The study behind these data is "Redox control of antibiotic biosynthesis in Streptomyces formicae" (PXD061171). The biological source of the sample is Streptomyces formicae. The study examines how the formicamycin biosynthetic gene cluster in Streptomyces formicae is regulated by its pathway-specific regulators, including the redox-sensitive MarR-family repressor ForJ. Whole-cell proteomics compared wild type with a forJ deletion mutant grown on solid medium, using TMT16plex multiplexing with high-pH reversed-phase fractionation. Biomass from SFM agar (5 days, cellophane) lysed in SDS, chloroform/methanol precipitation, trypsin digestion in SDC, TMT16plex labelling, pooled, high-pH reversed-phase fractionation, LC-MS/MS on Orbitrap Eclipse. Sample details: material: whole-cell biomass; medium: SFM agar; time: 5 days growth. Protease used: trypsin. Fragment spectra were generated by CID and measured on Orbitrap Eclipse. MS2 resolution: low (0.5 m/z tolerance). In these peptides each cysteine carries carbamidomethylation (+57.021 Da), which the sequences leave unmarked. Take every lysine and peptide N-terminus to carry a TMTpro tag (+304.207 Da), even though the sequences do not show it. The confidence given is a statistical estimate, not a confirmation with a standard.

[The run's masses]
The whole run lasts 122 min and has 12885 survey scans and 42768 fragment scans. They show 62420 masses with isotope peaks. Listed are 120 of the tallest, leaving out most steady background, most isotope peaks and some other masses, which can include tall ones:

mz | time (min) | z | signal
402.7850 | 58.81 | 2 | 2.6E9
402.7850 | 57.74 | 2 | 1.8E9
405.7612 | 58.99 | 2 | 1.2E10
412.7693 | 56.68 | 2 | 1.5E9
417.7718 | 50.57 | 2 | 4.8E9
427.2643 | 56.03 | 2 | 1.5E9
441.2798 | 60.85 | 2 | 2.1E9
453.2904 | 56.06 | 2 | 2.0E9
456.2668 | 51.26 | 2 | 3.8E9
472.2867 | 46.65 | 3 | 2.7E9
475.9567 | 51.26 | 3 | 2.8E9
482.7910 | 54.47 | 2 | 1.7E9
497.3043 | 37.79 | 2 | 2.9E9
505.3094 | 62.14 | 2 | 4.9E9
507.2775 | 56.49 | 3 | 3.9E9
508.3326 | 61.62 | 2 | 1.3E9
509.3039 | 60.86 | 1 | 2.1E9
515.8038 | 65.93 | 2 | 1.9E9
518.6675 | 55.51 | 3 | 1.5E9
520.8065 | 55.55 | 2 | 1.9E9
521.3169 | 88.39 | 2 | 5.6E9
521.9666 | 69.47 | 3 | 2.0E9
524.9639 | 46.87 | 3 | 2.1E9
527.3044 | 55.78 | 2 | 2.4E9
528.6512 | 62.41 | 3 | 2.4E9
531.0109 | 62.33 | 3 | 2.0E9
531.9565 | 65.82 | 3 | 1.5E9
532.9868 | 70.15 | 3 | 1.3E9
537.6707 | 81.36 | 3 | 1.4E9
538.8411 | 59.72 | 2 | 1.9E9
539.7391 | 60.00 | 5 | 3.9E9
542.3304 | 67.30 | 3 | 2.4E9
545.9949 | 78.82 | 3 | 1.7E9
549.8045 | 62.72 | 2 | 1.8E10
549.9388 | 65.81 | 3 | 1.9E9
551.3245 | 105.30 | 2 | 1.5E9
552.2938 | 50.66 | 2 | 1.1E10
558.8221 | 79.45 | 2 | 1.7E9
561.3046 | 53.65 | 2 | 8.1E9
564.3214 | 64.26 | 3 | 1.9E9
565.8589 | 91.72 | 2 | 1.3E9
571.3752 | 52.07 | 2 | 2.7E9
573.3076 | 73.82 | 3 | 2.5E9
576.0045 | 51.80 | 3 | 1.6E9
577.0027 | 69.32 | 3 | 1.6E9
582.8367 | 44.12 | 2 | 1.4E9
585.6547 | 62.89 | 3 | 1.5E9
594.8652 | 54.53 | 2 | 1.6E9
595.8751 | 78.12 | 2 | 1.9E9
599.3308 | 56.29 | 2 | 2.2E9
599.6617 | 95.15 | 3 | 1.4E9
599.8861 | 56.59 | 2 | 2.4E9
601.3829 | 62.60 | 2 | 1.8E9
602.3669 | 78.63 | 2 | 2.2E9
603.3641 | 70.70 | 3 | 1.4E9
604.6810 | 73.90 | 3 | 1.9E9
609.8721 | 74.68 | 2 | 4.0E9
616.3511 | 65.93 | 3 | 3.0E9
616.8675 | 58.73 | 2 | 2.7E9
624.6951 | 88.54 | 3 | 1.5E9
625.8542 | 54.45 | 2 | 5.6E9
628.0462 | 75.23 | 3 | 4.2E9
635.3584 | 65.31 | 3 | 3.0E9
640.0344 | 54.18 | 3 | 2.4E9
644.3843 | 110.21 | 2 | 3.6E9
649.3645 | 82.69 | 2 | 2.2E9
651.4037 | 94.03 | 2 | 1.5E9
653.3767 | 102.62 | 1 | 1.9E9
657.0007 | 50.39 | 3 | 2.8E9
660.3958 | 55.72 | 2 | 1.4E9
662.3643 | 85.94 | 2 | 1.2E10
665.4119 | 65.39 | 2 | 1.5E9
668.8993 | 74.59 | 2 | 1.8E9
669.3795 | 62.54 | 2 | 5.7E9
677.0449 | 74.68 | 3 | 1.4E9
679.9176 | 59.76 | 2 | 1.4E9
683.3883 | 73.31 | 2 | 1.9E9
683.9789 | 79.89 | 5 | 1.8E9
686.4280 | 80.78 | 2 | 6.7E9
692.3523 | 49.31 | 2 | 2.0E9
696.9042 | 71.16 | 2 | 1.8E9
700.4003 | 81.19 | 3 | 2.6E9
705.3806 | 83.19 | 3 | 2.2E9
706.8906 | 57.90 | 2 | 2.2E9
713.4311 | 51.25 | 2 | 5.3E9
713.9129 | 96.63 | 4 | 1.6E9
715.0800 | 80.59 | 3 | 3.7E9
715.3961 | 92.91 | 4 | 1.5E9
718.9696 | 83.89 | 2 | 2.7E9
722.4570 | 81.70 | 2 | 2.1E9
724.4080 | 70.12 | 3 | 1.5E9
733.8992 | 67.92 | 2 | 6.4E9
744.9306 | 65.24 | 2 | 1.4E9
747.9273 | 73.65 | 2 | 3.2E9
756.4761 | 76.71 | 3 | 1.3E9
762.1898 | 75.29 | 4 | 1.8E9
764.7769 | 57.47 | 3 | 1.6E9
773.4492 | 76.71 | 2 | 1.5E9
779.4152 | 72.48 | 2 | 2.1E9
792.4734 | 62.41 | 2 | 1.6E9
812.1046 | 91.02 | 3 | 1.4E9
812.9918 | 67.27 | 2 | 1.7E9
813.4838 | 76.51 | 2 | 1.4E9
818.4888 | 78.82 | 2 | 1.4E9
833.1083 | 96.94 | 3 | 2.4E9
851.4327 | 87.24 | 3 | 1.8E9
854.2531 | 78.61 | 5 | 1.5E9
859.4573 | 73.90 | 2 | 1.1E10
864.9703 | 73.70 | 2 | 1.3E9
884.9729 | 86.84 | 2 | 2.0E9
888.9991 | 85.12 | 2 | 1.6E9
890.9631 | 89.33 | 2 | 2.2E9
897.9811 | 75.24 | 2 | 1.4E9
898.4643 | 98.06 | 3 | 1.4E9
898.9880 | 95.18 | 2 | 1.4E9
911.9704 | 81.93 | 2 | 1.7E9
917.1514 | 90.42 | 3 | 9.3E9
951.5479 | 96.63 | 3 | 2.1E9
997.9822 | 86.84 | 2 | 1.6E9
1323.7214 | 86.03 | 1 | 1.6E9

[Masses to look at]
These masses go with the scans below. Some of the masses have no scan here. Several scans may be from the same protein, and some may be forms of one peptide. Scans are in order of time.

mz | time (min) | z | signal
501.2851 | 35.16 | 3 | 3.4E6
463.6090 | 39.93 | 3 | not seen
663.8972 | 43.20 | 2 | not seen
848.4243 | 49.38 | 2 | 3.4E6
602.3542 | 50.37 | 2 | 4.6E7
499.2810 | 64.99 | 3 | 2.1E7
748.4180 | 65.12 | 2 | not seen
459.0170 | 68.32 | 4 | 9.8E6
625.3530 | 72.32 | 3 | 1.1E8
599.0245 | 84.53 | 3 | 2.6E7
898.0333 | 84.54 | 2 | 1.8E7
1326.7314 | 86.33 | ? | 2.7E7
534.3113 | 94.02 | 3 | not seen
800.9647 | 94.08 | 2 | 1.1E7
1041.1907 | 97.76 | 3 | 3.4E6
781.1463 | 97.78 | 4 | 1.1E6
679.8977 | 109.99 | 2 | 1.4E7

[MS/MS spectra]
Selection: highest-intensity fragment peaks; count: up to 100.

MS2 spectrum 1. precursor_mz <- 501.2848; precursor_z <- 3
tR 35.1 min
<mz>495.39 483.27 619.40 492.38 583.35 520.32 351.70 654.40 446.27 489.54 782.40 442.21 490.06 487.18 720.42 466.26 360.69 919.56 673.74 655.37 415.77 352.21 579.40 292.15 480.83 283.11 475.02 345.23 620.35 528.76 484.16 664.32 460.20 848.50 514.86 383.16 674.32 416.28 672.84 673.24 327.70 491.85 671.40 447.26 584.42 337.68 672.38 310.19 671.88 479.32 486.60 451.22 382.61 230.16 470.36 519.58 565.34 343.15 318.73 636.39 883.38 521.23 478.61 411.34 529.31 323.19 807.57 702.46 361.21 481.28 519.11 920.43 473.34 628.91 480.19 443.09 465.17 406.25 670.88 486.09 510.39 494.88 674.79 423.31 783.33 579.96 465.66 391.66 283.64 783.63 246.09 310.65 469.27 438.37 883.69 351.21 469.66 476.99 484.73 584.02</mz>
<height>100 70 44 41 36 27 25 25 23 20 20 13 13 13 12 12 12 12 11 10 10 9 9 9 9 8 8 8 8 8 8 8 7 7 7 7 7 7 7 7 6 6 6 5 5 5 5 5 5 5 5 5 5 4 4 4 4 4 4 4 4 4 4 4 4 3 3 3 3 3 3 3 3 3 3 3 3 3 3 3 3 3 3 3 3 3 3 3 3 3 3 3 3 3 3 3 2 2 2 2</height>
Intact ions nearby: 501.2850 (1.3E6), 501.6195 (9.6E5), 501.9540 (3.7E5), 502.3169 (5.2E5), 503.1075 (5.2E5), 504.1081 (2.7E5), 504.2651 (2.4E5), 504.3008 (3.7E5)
Annotation: {"246.09": "y2", "292.15": "y5^2+", "345.23": "y3", "406.25": "b1", "415.77": "b5-H2O^2+", "442.21": "y8^2+", "446.27": "y4", "447.26": "y4 isotope", "495.39": "p-H2O^3+", "520.32": "b2", "521.23": "b2 isotope", "579.40": "b8^2+", "583.35": "y5", "619.40": "b3", "620.35": "b3 isotope", "654.40": "y6", "655.37": "y6 isotope", "702.46": "b4-H2O", "720.42": "b4", "782.40": "y7", "783.33": "y7 isotope", "848.50": "b5", "919.56": "b6", "920.43": "b6 isotope"}
Peptide: TNVTQAHTVAR
Confidence in the match: confident, 99%

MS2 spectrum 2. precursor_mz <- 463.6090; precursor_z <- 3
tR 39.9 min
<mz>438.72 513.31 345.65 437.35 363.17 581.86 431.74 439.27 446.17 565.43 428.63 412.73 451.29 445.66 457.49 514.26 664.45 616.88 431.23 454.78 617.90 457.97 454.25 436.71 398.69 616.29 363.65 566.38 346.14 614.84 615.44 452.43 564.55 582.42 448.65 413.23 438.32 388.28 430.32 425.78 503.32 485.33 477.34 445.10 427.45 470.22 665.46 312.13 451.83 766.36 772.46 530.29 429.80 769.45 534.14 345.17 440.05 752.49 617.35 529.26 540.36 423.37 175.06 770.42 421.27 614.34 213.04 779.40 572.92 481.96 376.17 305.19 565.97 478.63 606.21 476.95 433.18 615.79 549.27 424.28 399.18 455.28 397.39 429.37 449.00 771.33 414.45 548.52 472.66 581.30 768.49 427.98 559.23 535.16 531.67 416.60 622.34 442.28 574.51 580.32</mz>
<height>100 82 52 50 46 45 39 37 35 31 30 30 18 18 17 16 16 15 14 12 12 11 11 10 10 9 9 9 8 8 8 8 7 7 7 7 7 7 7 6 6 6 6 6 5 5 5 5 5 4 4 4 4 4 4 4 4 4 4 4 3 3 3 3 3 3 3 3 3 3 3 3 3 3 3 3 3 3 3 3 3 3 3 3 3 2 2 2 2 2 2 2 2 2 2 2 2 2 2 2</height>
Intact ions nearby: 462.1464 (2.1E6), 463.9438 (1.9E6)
Annotation: {"363.17": "b4^2+", "376.17": "b1", "412.73": "b5^2+", "438.72": "y5^2+", "451.29": "y1", "457.97": "p-H2O^3+", "513.31": "b2", "514.26": "b2 isotope", "565.43": "y2", "664.45": "y3", "665.46": "y3 isotope", "779.40": "y4"}
Peptide: AHPDVNK
Confidence in the match: confident, 98%

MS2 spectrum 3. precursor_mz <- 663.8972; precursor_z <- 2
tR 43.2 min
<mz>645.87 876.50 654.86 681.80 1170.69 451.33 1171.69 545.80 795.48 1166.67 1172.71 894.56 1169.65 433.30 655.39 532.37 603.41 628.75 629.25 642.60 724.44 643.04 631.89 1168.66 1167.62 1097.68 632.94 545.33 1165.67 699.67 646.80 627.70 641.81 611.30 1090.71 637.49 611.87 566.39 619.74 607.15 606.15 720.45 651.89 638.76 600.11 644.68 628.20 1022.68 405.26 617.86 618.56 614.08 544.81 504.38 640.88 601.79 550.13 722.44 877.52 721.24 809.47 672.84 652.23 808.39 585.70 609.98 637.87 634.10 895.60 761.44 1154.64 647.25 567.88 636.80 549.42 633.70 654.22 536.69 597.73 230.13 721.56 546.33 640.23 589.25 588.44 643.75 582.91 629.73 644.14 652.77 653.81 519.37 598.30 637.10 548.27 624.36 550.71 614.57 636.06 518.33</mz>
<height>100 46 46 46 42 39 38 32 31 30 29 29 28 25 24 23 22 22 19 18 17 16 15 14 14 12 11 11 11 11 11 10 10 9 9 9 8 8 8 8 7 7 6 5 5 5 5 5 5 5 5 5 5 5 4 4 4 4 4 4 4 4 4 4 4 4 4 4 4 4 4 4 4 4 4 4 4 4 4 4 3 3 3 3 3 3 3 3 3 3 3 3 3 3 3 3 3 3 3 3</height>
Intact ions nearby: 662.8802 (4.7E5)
Annotation: {"405.26": "a1", "433.30": "b1", "451.33": "y1", "504.38": "a2", "532.37": "b2", "549.42": "y2-NH3", "566.39": "y2", "603.41": "b3", "654.86": "p-H2O^2+", "724.44": "y4", "761.44": "b5", "795.48": "y5", "876.50": "b6", "894.56": "y6", "895.60": "y6 isotope"}
Peptide: QVAGTDK
Confidence in the match: fairly confident, 85%

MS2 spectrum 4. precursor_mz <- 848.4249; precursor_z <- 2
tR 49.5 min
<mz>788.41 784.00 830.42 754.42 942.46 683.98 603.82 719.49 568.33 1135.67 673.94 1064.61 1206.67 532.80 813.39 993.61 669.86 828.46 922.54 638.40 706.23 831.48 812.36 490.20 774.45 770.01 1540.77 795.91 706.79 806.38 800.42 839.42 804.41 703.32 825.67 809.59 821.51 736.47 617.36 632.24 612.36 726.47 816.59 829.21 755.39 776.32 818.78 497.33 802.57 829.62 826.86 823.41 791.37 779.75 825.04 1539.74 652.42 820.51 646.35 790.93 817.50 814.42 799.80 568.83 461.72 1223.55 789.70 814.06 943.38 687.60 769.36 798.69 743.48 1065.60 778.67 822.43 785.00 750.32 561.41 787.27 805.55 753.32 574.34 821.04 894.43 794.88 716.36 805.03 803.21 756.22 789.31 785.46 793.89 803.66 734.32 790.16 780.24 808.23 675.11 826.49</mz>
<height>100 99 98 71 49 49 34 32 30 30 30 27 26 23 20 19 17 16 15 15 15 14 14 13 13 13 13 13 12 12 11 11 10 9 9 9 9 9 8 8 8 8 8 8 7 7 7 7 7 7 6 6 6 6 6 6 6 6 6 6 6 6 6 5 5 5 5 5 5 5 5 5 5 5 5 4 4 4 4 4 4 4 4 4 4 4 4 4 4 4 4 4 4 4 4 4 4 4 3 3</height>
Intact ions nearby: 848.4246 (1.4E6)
Annotation: nothing assigned
Peptide: unidentified

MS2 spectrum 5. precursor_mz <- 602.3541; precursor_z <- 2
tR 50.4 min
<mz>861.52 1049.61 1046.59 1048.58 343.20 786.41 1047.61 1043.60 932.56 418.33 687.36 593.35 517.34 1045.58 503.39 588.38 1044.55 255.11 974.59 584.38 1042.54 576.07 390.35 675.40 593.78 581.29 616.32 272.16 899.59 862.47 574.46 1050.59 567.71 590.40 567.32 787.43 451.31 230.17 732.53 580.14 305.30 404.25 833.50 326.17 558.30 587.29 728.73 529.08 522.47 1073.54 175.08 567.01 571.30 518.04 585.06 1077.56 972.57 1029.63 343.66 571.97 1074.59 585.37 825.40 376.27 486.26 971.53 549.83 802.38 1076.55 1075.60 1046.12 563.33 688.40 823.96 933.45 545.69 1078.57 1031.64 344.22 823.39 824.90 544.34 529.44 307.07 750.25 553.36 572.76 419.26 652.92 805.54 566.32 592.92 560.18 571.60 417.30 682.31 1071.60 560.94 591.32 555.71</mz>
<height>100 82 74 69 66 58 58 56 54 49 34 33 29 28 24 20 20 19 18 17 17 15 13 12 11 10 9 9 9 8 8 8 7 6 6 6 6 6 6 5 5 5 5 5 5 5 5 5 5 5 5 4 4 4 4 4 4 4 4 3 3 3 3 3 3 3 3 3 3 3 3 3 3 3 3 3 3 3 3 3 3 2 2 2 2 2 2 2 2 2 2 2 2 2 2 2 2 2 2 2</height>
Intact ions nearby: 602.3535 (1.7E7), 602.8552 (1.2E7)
Annotation: {"175.08": "y1", "255.11": "y2-NH3", "272.16": "y2", "326.17": "y3-NH3", "343.20": "y3", "390.35": "a1", "418.33": "b1", "419.26": "b1 isotope", "517.34": "b2", "588.38": "b3", "593.35": "p-H2O^2+", "616.32": "y6", "675.40": "b4", "687.36": "y7", "688.40": "y7 isotope", "732.53": "b5", "786.41": "y8", "787.43": "y8 isotope", "861.52": "b6", "862.47": "b6 isotope", "932.56": "b7", "933.45": "b7 isotope", "1029.63": "b8"}
Peptide: LVASGEAPR
Confidence in the match: confident, 99%

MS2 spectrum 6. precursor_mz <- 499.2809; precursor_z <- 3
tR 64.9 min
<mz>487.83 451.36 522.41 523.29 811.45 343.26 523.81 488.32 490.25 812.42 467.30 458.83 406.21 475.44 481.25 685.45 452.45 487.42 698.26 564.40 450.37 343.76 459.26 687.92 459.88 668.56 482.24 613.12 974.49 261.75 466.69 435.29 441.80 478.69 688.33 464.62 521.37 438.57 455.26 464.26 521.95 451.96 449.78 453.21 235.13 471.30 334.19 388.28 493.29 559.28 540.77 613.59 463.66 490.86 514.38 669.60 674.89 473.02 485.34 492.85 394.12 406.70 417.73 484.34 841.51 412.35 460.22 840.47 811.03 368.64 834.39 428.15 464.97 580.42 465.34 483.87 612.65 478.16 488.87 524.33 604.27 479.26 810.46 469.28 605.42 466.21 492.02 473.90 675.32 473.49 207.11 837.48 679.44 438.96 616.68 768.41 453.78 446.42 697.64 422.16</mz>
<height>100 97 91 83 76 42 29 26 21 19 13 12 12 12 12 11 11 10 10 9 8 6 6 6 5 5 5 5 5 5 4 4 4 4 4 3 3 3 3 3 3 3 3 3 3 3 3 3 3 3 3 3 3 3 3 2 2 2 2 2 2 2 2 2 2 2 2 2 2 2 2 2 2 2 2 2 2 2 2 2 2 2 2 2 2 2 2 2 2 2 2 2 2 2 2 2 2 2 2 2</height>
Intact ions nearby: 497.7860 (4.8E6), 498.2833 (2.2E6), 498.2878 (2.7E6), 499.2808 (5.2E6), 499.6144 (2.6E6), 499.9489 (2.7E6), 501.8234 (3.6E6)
Annotation: {"343.26": "y3^2+", "406.21": "b4^2+", "451.36": "y1", "487.83": "b5^2+", "522.41": "y2", "685.45": "y3", "698.26": "b3", "811.45": "b4", "812.42": "b4 isotope", "974.49": "b5"}
Peptide: YDDLYAK
Confidence in the match: confident, 98%

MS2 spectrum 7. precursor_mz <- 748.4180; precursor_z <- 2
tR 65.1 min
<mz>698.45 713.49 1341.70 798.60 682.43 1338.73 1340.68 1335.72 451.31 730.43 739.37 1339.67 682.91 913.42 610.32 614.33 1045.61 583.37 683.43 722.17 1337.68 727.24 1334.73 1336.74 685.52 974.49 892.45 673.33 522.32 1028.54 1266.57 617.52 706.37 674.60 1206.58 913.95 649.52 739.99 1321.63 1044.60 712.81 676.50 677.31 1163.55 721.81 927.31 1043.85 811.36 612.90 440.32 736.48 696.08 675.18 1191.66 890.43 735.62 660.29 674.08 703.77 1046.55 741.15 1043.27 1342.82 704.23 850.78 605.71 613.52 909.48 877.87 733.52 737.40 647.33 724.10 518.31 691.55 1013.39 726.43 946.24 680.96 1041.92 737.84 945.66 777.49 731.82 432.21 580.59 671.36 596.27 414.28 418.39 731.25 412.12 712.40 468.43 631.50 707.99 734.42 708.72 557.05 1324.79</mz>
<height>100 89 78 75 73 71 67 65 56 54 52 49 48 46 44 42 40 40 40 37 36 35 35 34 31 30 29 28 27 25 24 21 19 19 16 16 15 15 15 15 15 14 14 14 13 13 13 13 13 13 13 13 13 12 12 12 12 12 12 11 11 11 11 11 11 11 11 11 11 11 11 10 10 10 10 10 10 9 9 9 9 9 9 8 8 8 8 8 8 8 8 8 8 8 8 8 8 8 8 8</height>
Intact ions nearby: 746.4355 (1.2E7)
The same neutral mass as scan 6, in a different charge state and at about the same time. Shared peaks include that scan's b3, b5, y1, y2 and y3.
Annotation: {"440.32": "a1", "451.31": "y1", "468.43": "b1", "522.32": "y2", "583.37": "b2", "685.52": "y3", "698.45": "b3", "739.37": "p-H2O^2+", "798.60": "y4", "913.42": "y5", "974.49": "b5", "1028.54": "y6 or b6-NH3", "1045.61": "b6", "1046.55": "b6 isotope"}
Peptide: YDDLYAK
Confidence in the match: confident, 99%

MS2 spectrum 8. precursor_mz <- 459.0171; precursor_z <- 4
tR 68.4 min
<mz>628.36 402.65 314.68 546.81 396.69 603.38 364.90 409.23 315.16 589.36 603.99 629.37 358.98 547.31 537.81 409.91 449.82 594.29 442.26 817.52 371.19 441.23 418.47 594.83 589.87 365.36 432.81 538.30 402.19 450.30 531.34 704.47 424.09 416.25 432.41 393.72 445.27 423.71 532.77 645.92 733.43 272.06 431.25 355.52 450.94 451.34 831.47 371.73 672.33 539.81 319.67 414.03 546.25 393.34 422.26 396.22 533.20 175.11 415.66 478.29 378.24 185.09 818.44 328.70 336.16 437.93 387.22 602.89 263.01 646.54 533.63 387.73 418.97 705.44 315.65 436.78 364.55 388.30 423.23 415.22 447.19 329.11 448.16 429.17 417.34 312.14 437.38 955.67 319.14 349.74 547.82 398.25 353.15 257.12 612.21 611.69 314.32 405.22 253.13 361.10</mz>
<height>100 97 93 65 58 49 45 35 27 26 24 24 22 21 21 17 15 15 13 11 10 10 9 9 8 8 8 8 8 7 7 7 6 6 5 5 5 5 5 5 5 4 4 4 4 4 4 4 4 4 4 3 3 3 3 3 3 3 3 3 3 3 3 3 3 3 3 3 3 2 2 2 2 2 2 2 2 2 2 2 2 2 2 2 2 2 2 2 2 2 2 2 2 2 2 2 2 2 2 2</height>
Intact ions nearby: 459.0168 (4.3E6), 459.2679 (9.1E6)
Annotation: {"175.11": "y1", "314.68": "y5^2+", "364.90": "b7^3+", "371.19": "y6^2+", "402.65": "b8^3+", "442.26": "b1", "531.34": "y4", "537.81": "b7-H2O^2+", "539.81": "y9^2+", "546.81": "b7^2+", "589.36": "y10^2+", "594.29": "b8-H2O^2+", "603.38": "b8^2+", "628.36": "y5", "629.37": "y5 isotope", "645.92": "y11^2+"}
Peptide: HTLVAEHLPAVWR
Confidence in the match: confident, 99%

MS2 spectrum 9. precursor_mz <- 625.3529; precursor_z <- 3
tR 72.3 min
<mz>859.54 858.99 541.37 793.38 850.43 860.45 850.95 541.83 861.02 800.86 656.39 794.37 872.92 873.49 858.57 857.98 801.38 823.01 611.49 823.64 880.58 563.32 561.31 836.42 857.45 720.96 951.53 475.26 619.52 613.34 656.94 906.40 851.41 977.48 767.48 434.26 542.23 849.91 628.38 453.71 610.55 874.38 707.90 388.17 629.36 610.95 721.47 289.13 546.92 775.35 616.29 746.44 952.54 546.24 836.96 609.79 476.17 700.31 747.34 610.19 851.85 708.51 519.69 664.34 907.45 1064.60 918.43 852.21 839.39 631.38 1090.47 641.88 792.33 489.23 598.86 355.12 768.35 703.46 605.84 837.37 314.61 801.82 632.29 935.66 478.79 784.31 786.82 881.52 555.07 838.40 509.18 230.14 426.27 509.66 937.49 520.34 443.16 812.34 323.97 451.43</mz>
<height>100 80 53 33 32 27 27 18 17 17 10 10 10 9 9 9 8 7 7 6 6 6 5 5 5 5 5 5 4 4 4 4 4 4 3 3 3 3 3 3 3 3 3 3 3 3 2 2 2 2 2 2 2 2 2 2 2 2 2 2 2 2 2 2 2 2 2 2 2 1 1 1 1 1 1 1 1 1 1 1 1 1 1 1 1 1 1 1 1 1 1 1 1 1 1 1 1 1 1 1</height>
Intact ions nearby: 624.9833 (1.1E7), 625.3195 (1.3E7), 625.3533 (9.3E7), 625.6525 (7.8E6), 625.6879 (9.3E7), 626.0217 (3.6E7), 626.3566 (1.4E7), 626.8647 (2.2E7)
Annotation: {"434.26": "b1", "541.37": "y9^2+", "563.32": "b2", "628.38": "y5", "656.39": "y11^2+", "707.90": "b10^2+", "720.96": "y12^2+", "775.35": "b4-H2O", "793.38": "b4", "794.37": "b4 isotope", "800.86": "b11^2+", "850.43": "b12^2+", "906.40": "b5", "907.45": "b5 isotope", "977.48": "b6"}
Peptide: EETEIALRPAWVR
Confidence in the match: confident, 99%

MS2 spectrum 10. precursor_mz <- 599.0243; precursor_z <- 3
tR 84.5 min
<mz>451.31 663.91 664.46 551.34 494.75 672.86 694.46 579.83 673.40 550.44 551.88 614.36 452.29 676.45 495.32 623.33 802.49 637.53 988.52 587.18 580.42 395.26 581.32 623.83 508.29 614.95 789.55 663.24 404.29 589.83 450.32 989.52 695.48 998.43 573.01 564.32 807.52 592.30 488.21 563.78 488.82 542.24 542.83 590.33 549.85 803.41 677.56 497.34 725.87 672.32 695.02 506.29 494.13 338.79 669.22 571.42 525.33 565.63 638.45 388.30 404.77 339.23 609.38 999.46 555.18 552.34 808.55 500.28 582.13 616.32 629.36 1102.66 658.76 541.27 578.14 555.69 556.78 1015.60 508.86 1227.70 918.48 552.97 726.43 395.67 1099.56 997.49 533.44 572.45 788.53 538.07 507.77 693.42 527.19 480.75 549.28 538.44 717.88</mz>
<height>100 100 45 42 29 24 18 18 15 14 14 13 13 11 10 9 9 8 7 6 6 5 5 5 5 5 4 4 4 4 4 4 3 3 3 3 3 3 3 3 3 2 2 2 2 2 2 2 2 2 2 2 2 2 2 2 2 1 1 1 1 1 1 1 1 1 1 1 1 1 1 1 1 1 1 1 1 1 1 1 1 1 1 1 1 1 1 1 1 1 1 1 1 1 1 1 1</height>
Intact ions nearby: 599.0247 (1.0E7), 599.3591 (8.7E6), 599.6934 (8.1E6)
Annotation: {"395.26": "y5-H2O^2+", "404.29": "y5^2+", "451.31": "y1", "452.29": "y1 isotope", "494.75": "b6^2+", "550.44": "y2", "551.34": "b7^2+", "564.32": "a3", "579.83": "b8^2+", "592.30": "b3", "614.36": "b9-H2O^2+", "623.33": "b9^2+", "637.53": "y3", "638.45": "y3 isotope", "663.91": "b10-H2O^2+", "672.86": "b10^2+", "676.45": "y4-H2O", "677.56": "y4-H2O isotope", "694.46": "y4", "789.55": "y5-H2O", "802.49": "b5", "803.41": "b5 isotope", "807.52": "y5", "808.55": "y5 isotope", "988.52": "b6", "989.52": "b6 isotope"}
Peptide: TGEPLWLGSVK
Confidence in the match: confident, 99%

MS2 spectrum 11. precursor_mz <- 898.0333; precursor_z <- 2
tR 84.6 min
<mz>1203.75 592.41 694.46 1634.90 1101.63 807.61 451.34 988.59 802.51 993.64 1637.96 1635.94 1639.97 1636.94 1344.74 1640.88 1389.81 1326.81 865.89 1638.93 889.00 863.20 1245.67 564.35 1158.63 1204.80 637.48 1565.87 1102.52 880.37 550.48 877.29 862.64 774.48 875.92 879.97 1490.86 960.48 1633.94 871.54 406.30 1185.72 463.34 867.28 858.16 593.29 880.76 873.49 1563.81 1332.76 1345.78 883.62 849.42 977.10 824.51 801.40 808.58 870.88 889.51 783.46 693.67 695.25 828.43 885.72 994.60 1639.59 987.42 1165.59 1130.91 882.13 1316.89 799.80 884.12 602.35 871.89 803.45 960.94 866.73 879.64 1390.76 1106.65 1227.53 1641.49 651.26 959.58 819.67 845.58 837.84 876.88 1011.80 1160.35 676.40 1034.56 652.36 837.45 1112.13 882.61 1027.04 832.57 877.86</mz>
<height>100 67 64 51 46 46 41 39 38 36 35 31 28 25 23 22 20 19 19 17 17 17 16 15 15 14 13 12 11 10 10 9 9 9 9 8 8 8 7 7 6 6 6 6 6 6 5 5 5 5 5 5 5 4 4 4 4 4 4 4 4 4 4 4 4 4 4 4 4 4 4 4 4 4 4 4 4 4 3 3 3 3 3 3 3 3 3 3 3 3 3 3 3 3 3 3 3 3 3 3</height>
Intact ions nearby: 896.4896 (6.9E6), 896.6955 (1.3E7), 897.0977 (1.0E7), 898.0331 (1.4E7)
Same neutral mass as scan 10, at another charge and at about the same time. The peaks in common include that scan's b3, b5, b6, y1, y2, y3, y4 and y5.
Annotation: {"406.30": "b1", "451.34": "y1", "463.34": "b2", "550.48": "y2", "564.35": "a3", "592.41": "b3", "593.29": "b3 isotope", "602.35": "y8^2+", "637.48": "y3", "676.40": "y4-H2O", "694.46": "y4", "774.48": "a5", "802.51": "b5", "803.45": "b5 isotope", "807.61": "y5", "808.58": "y5 isotope", "889.00": "p-H2O^2+", "988.59": "b6", "993.64": "y6", "994.60": "y6 isotope", "1101.63": "b7", "1102.52": "b7 isotope", "1106.65": "y7", "1158.63": "b8", "1185.72": "y8-H2O", "1203.75": "y8", "1204.80": "y8 isotope", "1245.67": "b9", "1326.81": "b10-H2O", "1332.76": "y9", "1344.74": "b10", "1345.78": "b10 isotope", "1389.81": "y10", "1390.76": "y10 isotope"}
Peptide: TGEPLWLGSVK
Confidence in the match: confident, 99%

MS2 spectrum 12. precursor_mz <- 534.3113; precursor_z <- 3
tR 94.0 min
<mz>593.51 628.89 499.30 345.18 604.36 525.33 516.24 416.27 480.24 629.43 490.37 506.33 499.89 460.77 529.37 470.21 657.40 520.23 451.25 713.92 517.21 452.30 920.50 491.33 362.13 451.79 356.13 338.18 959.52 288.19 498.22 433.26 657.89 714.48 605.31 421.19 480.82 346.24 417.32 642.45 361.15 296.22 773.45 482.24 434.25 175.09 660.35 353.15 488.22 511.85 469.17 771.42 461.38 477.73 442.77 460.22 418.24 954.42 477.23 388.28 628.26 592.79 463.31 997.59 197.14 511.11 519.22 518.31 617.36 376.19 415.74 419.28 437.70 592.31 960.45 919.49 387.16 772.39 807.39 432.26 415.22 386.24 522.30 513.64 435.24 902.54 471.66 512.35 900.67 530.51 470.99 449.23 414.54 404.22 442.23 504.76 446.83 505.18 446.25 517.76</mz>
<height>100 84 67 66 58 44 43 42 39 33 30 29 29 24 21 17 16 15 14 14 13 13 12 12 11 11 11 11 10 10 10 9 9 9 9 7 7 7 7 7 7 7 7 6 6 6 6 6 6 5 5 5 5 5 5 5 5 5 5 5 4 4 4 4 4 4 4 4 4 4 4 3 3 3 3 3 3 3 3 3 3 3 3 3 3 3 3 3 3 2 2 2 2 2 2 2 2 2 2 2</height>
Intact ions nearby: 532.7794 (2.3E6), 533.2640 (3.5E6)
Annotation: {"175.09": "y1", "288.19": "y2", "345.18": "y3", "386.24": "y7^2+", "416.27": "y4", "417.32": "y4 isotope", "451.25": "y8^2+", "463.31": "a2", "480.24": "b6^2+", "499.30": "y9^2+", "529.37": "y5", "530.51": "y5 isotope", "593.51": "b8^2+", "604.36": "b3", "605.31": "b3 isotope", "628.89": "b9^2+", "642.45": "y6", "657.40": "b10^2+", "713.92": "b11^2+", "771.42": "y7", "772.39": "y7 isotope", "959.52": "b6", "960.45": "b6 isotope", "997.59": "y9"}
Peptide: DALPEELLAGIR
Confidence in the match: confident, 99%

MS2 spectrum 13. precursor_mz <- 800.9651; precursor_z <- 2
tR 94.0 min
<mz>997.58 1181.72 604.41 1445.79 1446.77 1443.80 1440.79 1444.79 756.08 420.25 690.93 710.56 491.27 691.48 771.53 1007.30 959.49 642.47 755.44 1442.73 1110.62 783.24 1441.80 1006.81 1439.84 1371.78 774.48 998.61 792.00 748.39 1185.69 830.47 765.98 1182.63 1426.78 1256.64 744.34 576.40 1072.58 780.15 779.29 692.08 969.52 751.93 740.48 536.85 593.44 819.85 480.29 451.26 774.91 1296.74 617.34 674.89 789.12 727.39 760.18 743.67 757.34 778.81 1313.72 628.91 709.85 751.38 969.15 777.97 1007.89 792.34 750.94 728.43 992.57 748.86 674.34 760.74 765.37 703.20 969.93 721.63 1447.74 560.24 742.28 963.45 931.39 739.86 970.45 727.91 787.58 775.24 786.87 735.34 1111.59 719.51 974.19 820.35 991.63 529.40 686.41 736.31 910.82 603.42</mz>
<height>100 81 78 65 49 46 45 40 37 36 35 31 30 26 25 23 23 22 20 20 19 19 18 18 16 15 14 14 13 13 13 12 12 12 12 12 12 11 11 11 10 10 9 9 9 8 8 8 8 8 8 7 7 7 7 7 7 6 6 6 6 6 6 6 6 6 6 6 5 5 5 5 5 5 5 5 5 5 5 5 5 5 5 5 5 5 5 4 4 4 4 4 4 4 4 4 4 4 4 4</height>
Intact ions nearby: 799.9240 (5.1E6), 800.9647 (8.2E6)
Same neutral mass as scan 12, at another charge and at about the same time. Recurring here: scan 12's b3, b6, y5, y6, y7, y8^2+ and y9.
Annotation: {"420.25": "b1", "451.26": "y8^2+", "491.27": "b2", "529.40": "y5", "576.40": "a3", "604.41": "b3", "642.47": "y6", "771.53": "y7", "792.00": "p-H2O^2+", "830.47": "b5", "959.49": "b6", "997.58": "y9", "998.61": "y9 isotope", "1072.58": "b7", "1110.62": "y10", "1111.59": "y10 isotope", "1181.72": "y11", "1182.63": "y11 isotope", "1185.69": "b8", "1256.64": "b9", "1313.72": "b10", "1426.78": "b11"}
Peptide: DALPEELLAGIR
Confidence in the match: confident, 99%

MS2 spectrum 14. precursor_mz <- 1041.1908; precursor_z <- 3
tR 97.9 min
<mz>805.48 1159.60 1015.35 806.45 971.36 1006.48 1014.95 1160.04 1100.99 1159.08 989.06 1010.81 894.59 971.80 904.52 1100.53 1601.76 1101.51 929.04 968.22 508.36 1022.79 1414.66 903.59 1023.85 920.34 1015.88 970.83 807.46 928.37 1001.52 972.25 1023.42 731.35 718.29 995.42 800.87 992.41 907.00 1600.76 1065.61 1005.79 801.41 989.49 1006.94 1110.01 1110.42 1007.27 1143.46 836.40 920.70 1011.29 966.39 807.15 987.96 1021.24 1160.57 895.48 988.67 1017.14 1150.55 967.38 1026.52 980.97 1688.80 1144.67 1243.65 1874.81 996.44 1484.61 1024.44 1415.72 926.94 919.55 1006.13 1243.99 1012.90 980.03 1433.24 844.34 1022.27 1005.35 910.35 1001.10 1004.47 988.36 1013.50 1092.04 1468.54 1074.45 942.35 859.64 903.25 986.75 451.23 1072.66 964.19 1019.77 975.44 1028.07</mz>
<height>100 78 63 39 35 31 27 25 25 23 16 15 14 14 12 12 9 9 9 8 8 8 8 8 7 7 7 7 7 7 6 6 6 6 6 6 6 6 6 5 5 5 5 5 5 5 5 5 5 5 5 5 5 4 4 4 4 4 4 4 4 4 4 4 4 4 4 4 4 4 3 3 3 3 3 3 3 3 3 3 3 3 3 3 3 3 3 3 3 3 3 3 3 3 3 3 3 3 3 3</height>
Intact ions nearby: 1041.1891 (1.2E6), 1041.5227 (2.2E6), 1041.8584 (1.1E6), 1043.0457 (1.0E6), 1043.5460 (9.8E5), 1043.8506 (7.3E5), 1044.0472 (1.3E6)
Annotation: {"451.23": "y1", "508.36": "y2", "731.35": "b5", "800.87": "b12^2+", "805.48": "y5", "806.45": "y5 isotope", "894.59": "b6", "895.48": "b6 isotope", "904.52": "y6", "1100.53": "b17-H2O^2+", "1159.08": "b18^2+", "1414.66": "b11", "1415.72": "b11 isotope", "1600.76": "b12"}
Peptide: AAGNIYGQDGYWSWWSAVPAEGK
Confidence in the match: confident, 98%

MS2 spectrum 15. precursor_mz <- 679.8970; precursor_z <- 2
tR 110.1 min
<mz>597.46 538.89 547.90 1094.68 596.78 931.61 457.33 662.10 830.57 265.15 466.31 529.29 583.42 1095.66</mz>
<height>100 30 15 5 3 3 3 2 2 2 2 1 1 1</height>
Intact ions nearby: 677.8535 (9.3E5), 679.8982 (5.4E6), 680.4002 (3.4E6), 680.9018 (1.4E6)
Annotation: {"265.15": "y2", "830.57": "b5", "931.61": "b6", "1094.68": "b7", "1095.66": "b7 isotope"}
Peptide: IEVALTYVF
Confidence in the match: fairly confident, 90%

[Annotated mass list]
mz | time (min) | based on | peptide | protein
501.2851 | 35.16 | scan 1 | TNVTQAHTVAR | Aldehyde dehydrogenase (A0A291QF28)
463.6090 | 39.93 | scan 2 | AHPDVNK | Aldehyde dehydrogenase (A0A291QF28)
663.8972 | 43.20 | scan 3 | QVAGTDK | Aldehyde dehydrogenase (A0A291QF28)
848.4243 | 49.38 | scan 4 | no label | -
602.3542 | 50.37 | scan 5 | LVASGEAPR | non-specific serine/threonine protein kinase (A0A291Q4G6)
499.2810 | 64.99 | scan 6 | YDDLYAK | Oligopeptide ABC transporter, periplasmic oligopeptide-binding protein OppA (A0A291QGP2)
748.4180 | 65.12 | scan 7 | YDDLYAK | Oligopeptide ABC transporter, periplasmic oligopeptide-binding protein OppA (A0A291QGP2)
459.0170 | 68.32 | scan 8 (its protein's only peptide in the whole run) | HTLVAEHLPAVWR | SalK (A0A291QKZ4) (rests on one peptide)
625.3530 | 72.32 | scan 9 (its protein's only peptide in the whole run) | EETEIALRPAWVR | Spore coat protein A (A0A291QHW4) (rests on one peptide)
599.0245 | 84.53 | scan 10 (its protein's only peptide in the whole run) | TGEPLWLGSVK | Malonyl CoA-acyl carrier protein transacylase (A0A291QLG2) (rests on one peptide)
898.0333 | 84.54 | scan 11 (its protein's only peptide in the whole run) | TGEPLWLGSVK | Malonyl CoA-acyl carrier protein transacylase (A0A291QLG2) (rests on one peptide)
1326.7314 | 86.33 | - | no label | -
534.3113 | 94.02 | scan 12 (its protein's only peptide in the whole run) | DALPEELLAGIR | Putative two-component system response regulator (A0A291QFN0) (rests on one peptide)
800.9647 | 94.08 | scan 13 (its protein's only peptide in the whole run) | DALPEELLAGIR | Putative two-component system response regulator (A0A291QFN0) (rests on one peptide)
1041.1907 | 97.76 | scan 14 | AAGNIYGQDGYWSWWSAVPAEGK | Oligopeptide ABC transporter, periplasmic oligopeptide-binding protein OppA (A0A291QGP2)
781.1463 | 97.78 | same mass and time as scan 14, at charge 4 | AAGNIYGQDGYWSWWSAVPAEGK | Oligopeptide ABC transporter, periplasmic oligopeptide-binding protein OppA (A0A291QGP2)
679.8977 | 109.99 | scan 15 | IEVALTYVF | rpsM

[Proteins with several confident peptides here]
- Scans 1, 2 and 3: 3 peptides of Aldehyde dehydrogenase (KY5_5045c, A0A291QF28). These scans cover residues 226-232, 248-254 and 378-388 of its 479 residues.
- Scans 6, 7 and 14: 2 peptides of Oligopeptide ABC transporter, periplasmic oligopeptide-binding protein OppA (KY5_5861c, A0A291QGP2). These scans cover residues 506-512 and 565-587 of its 628 residues.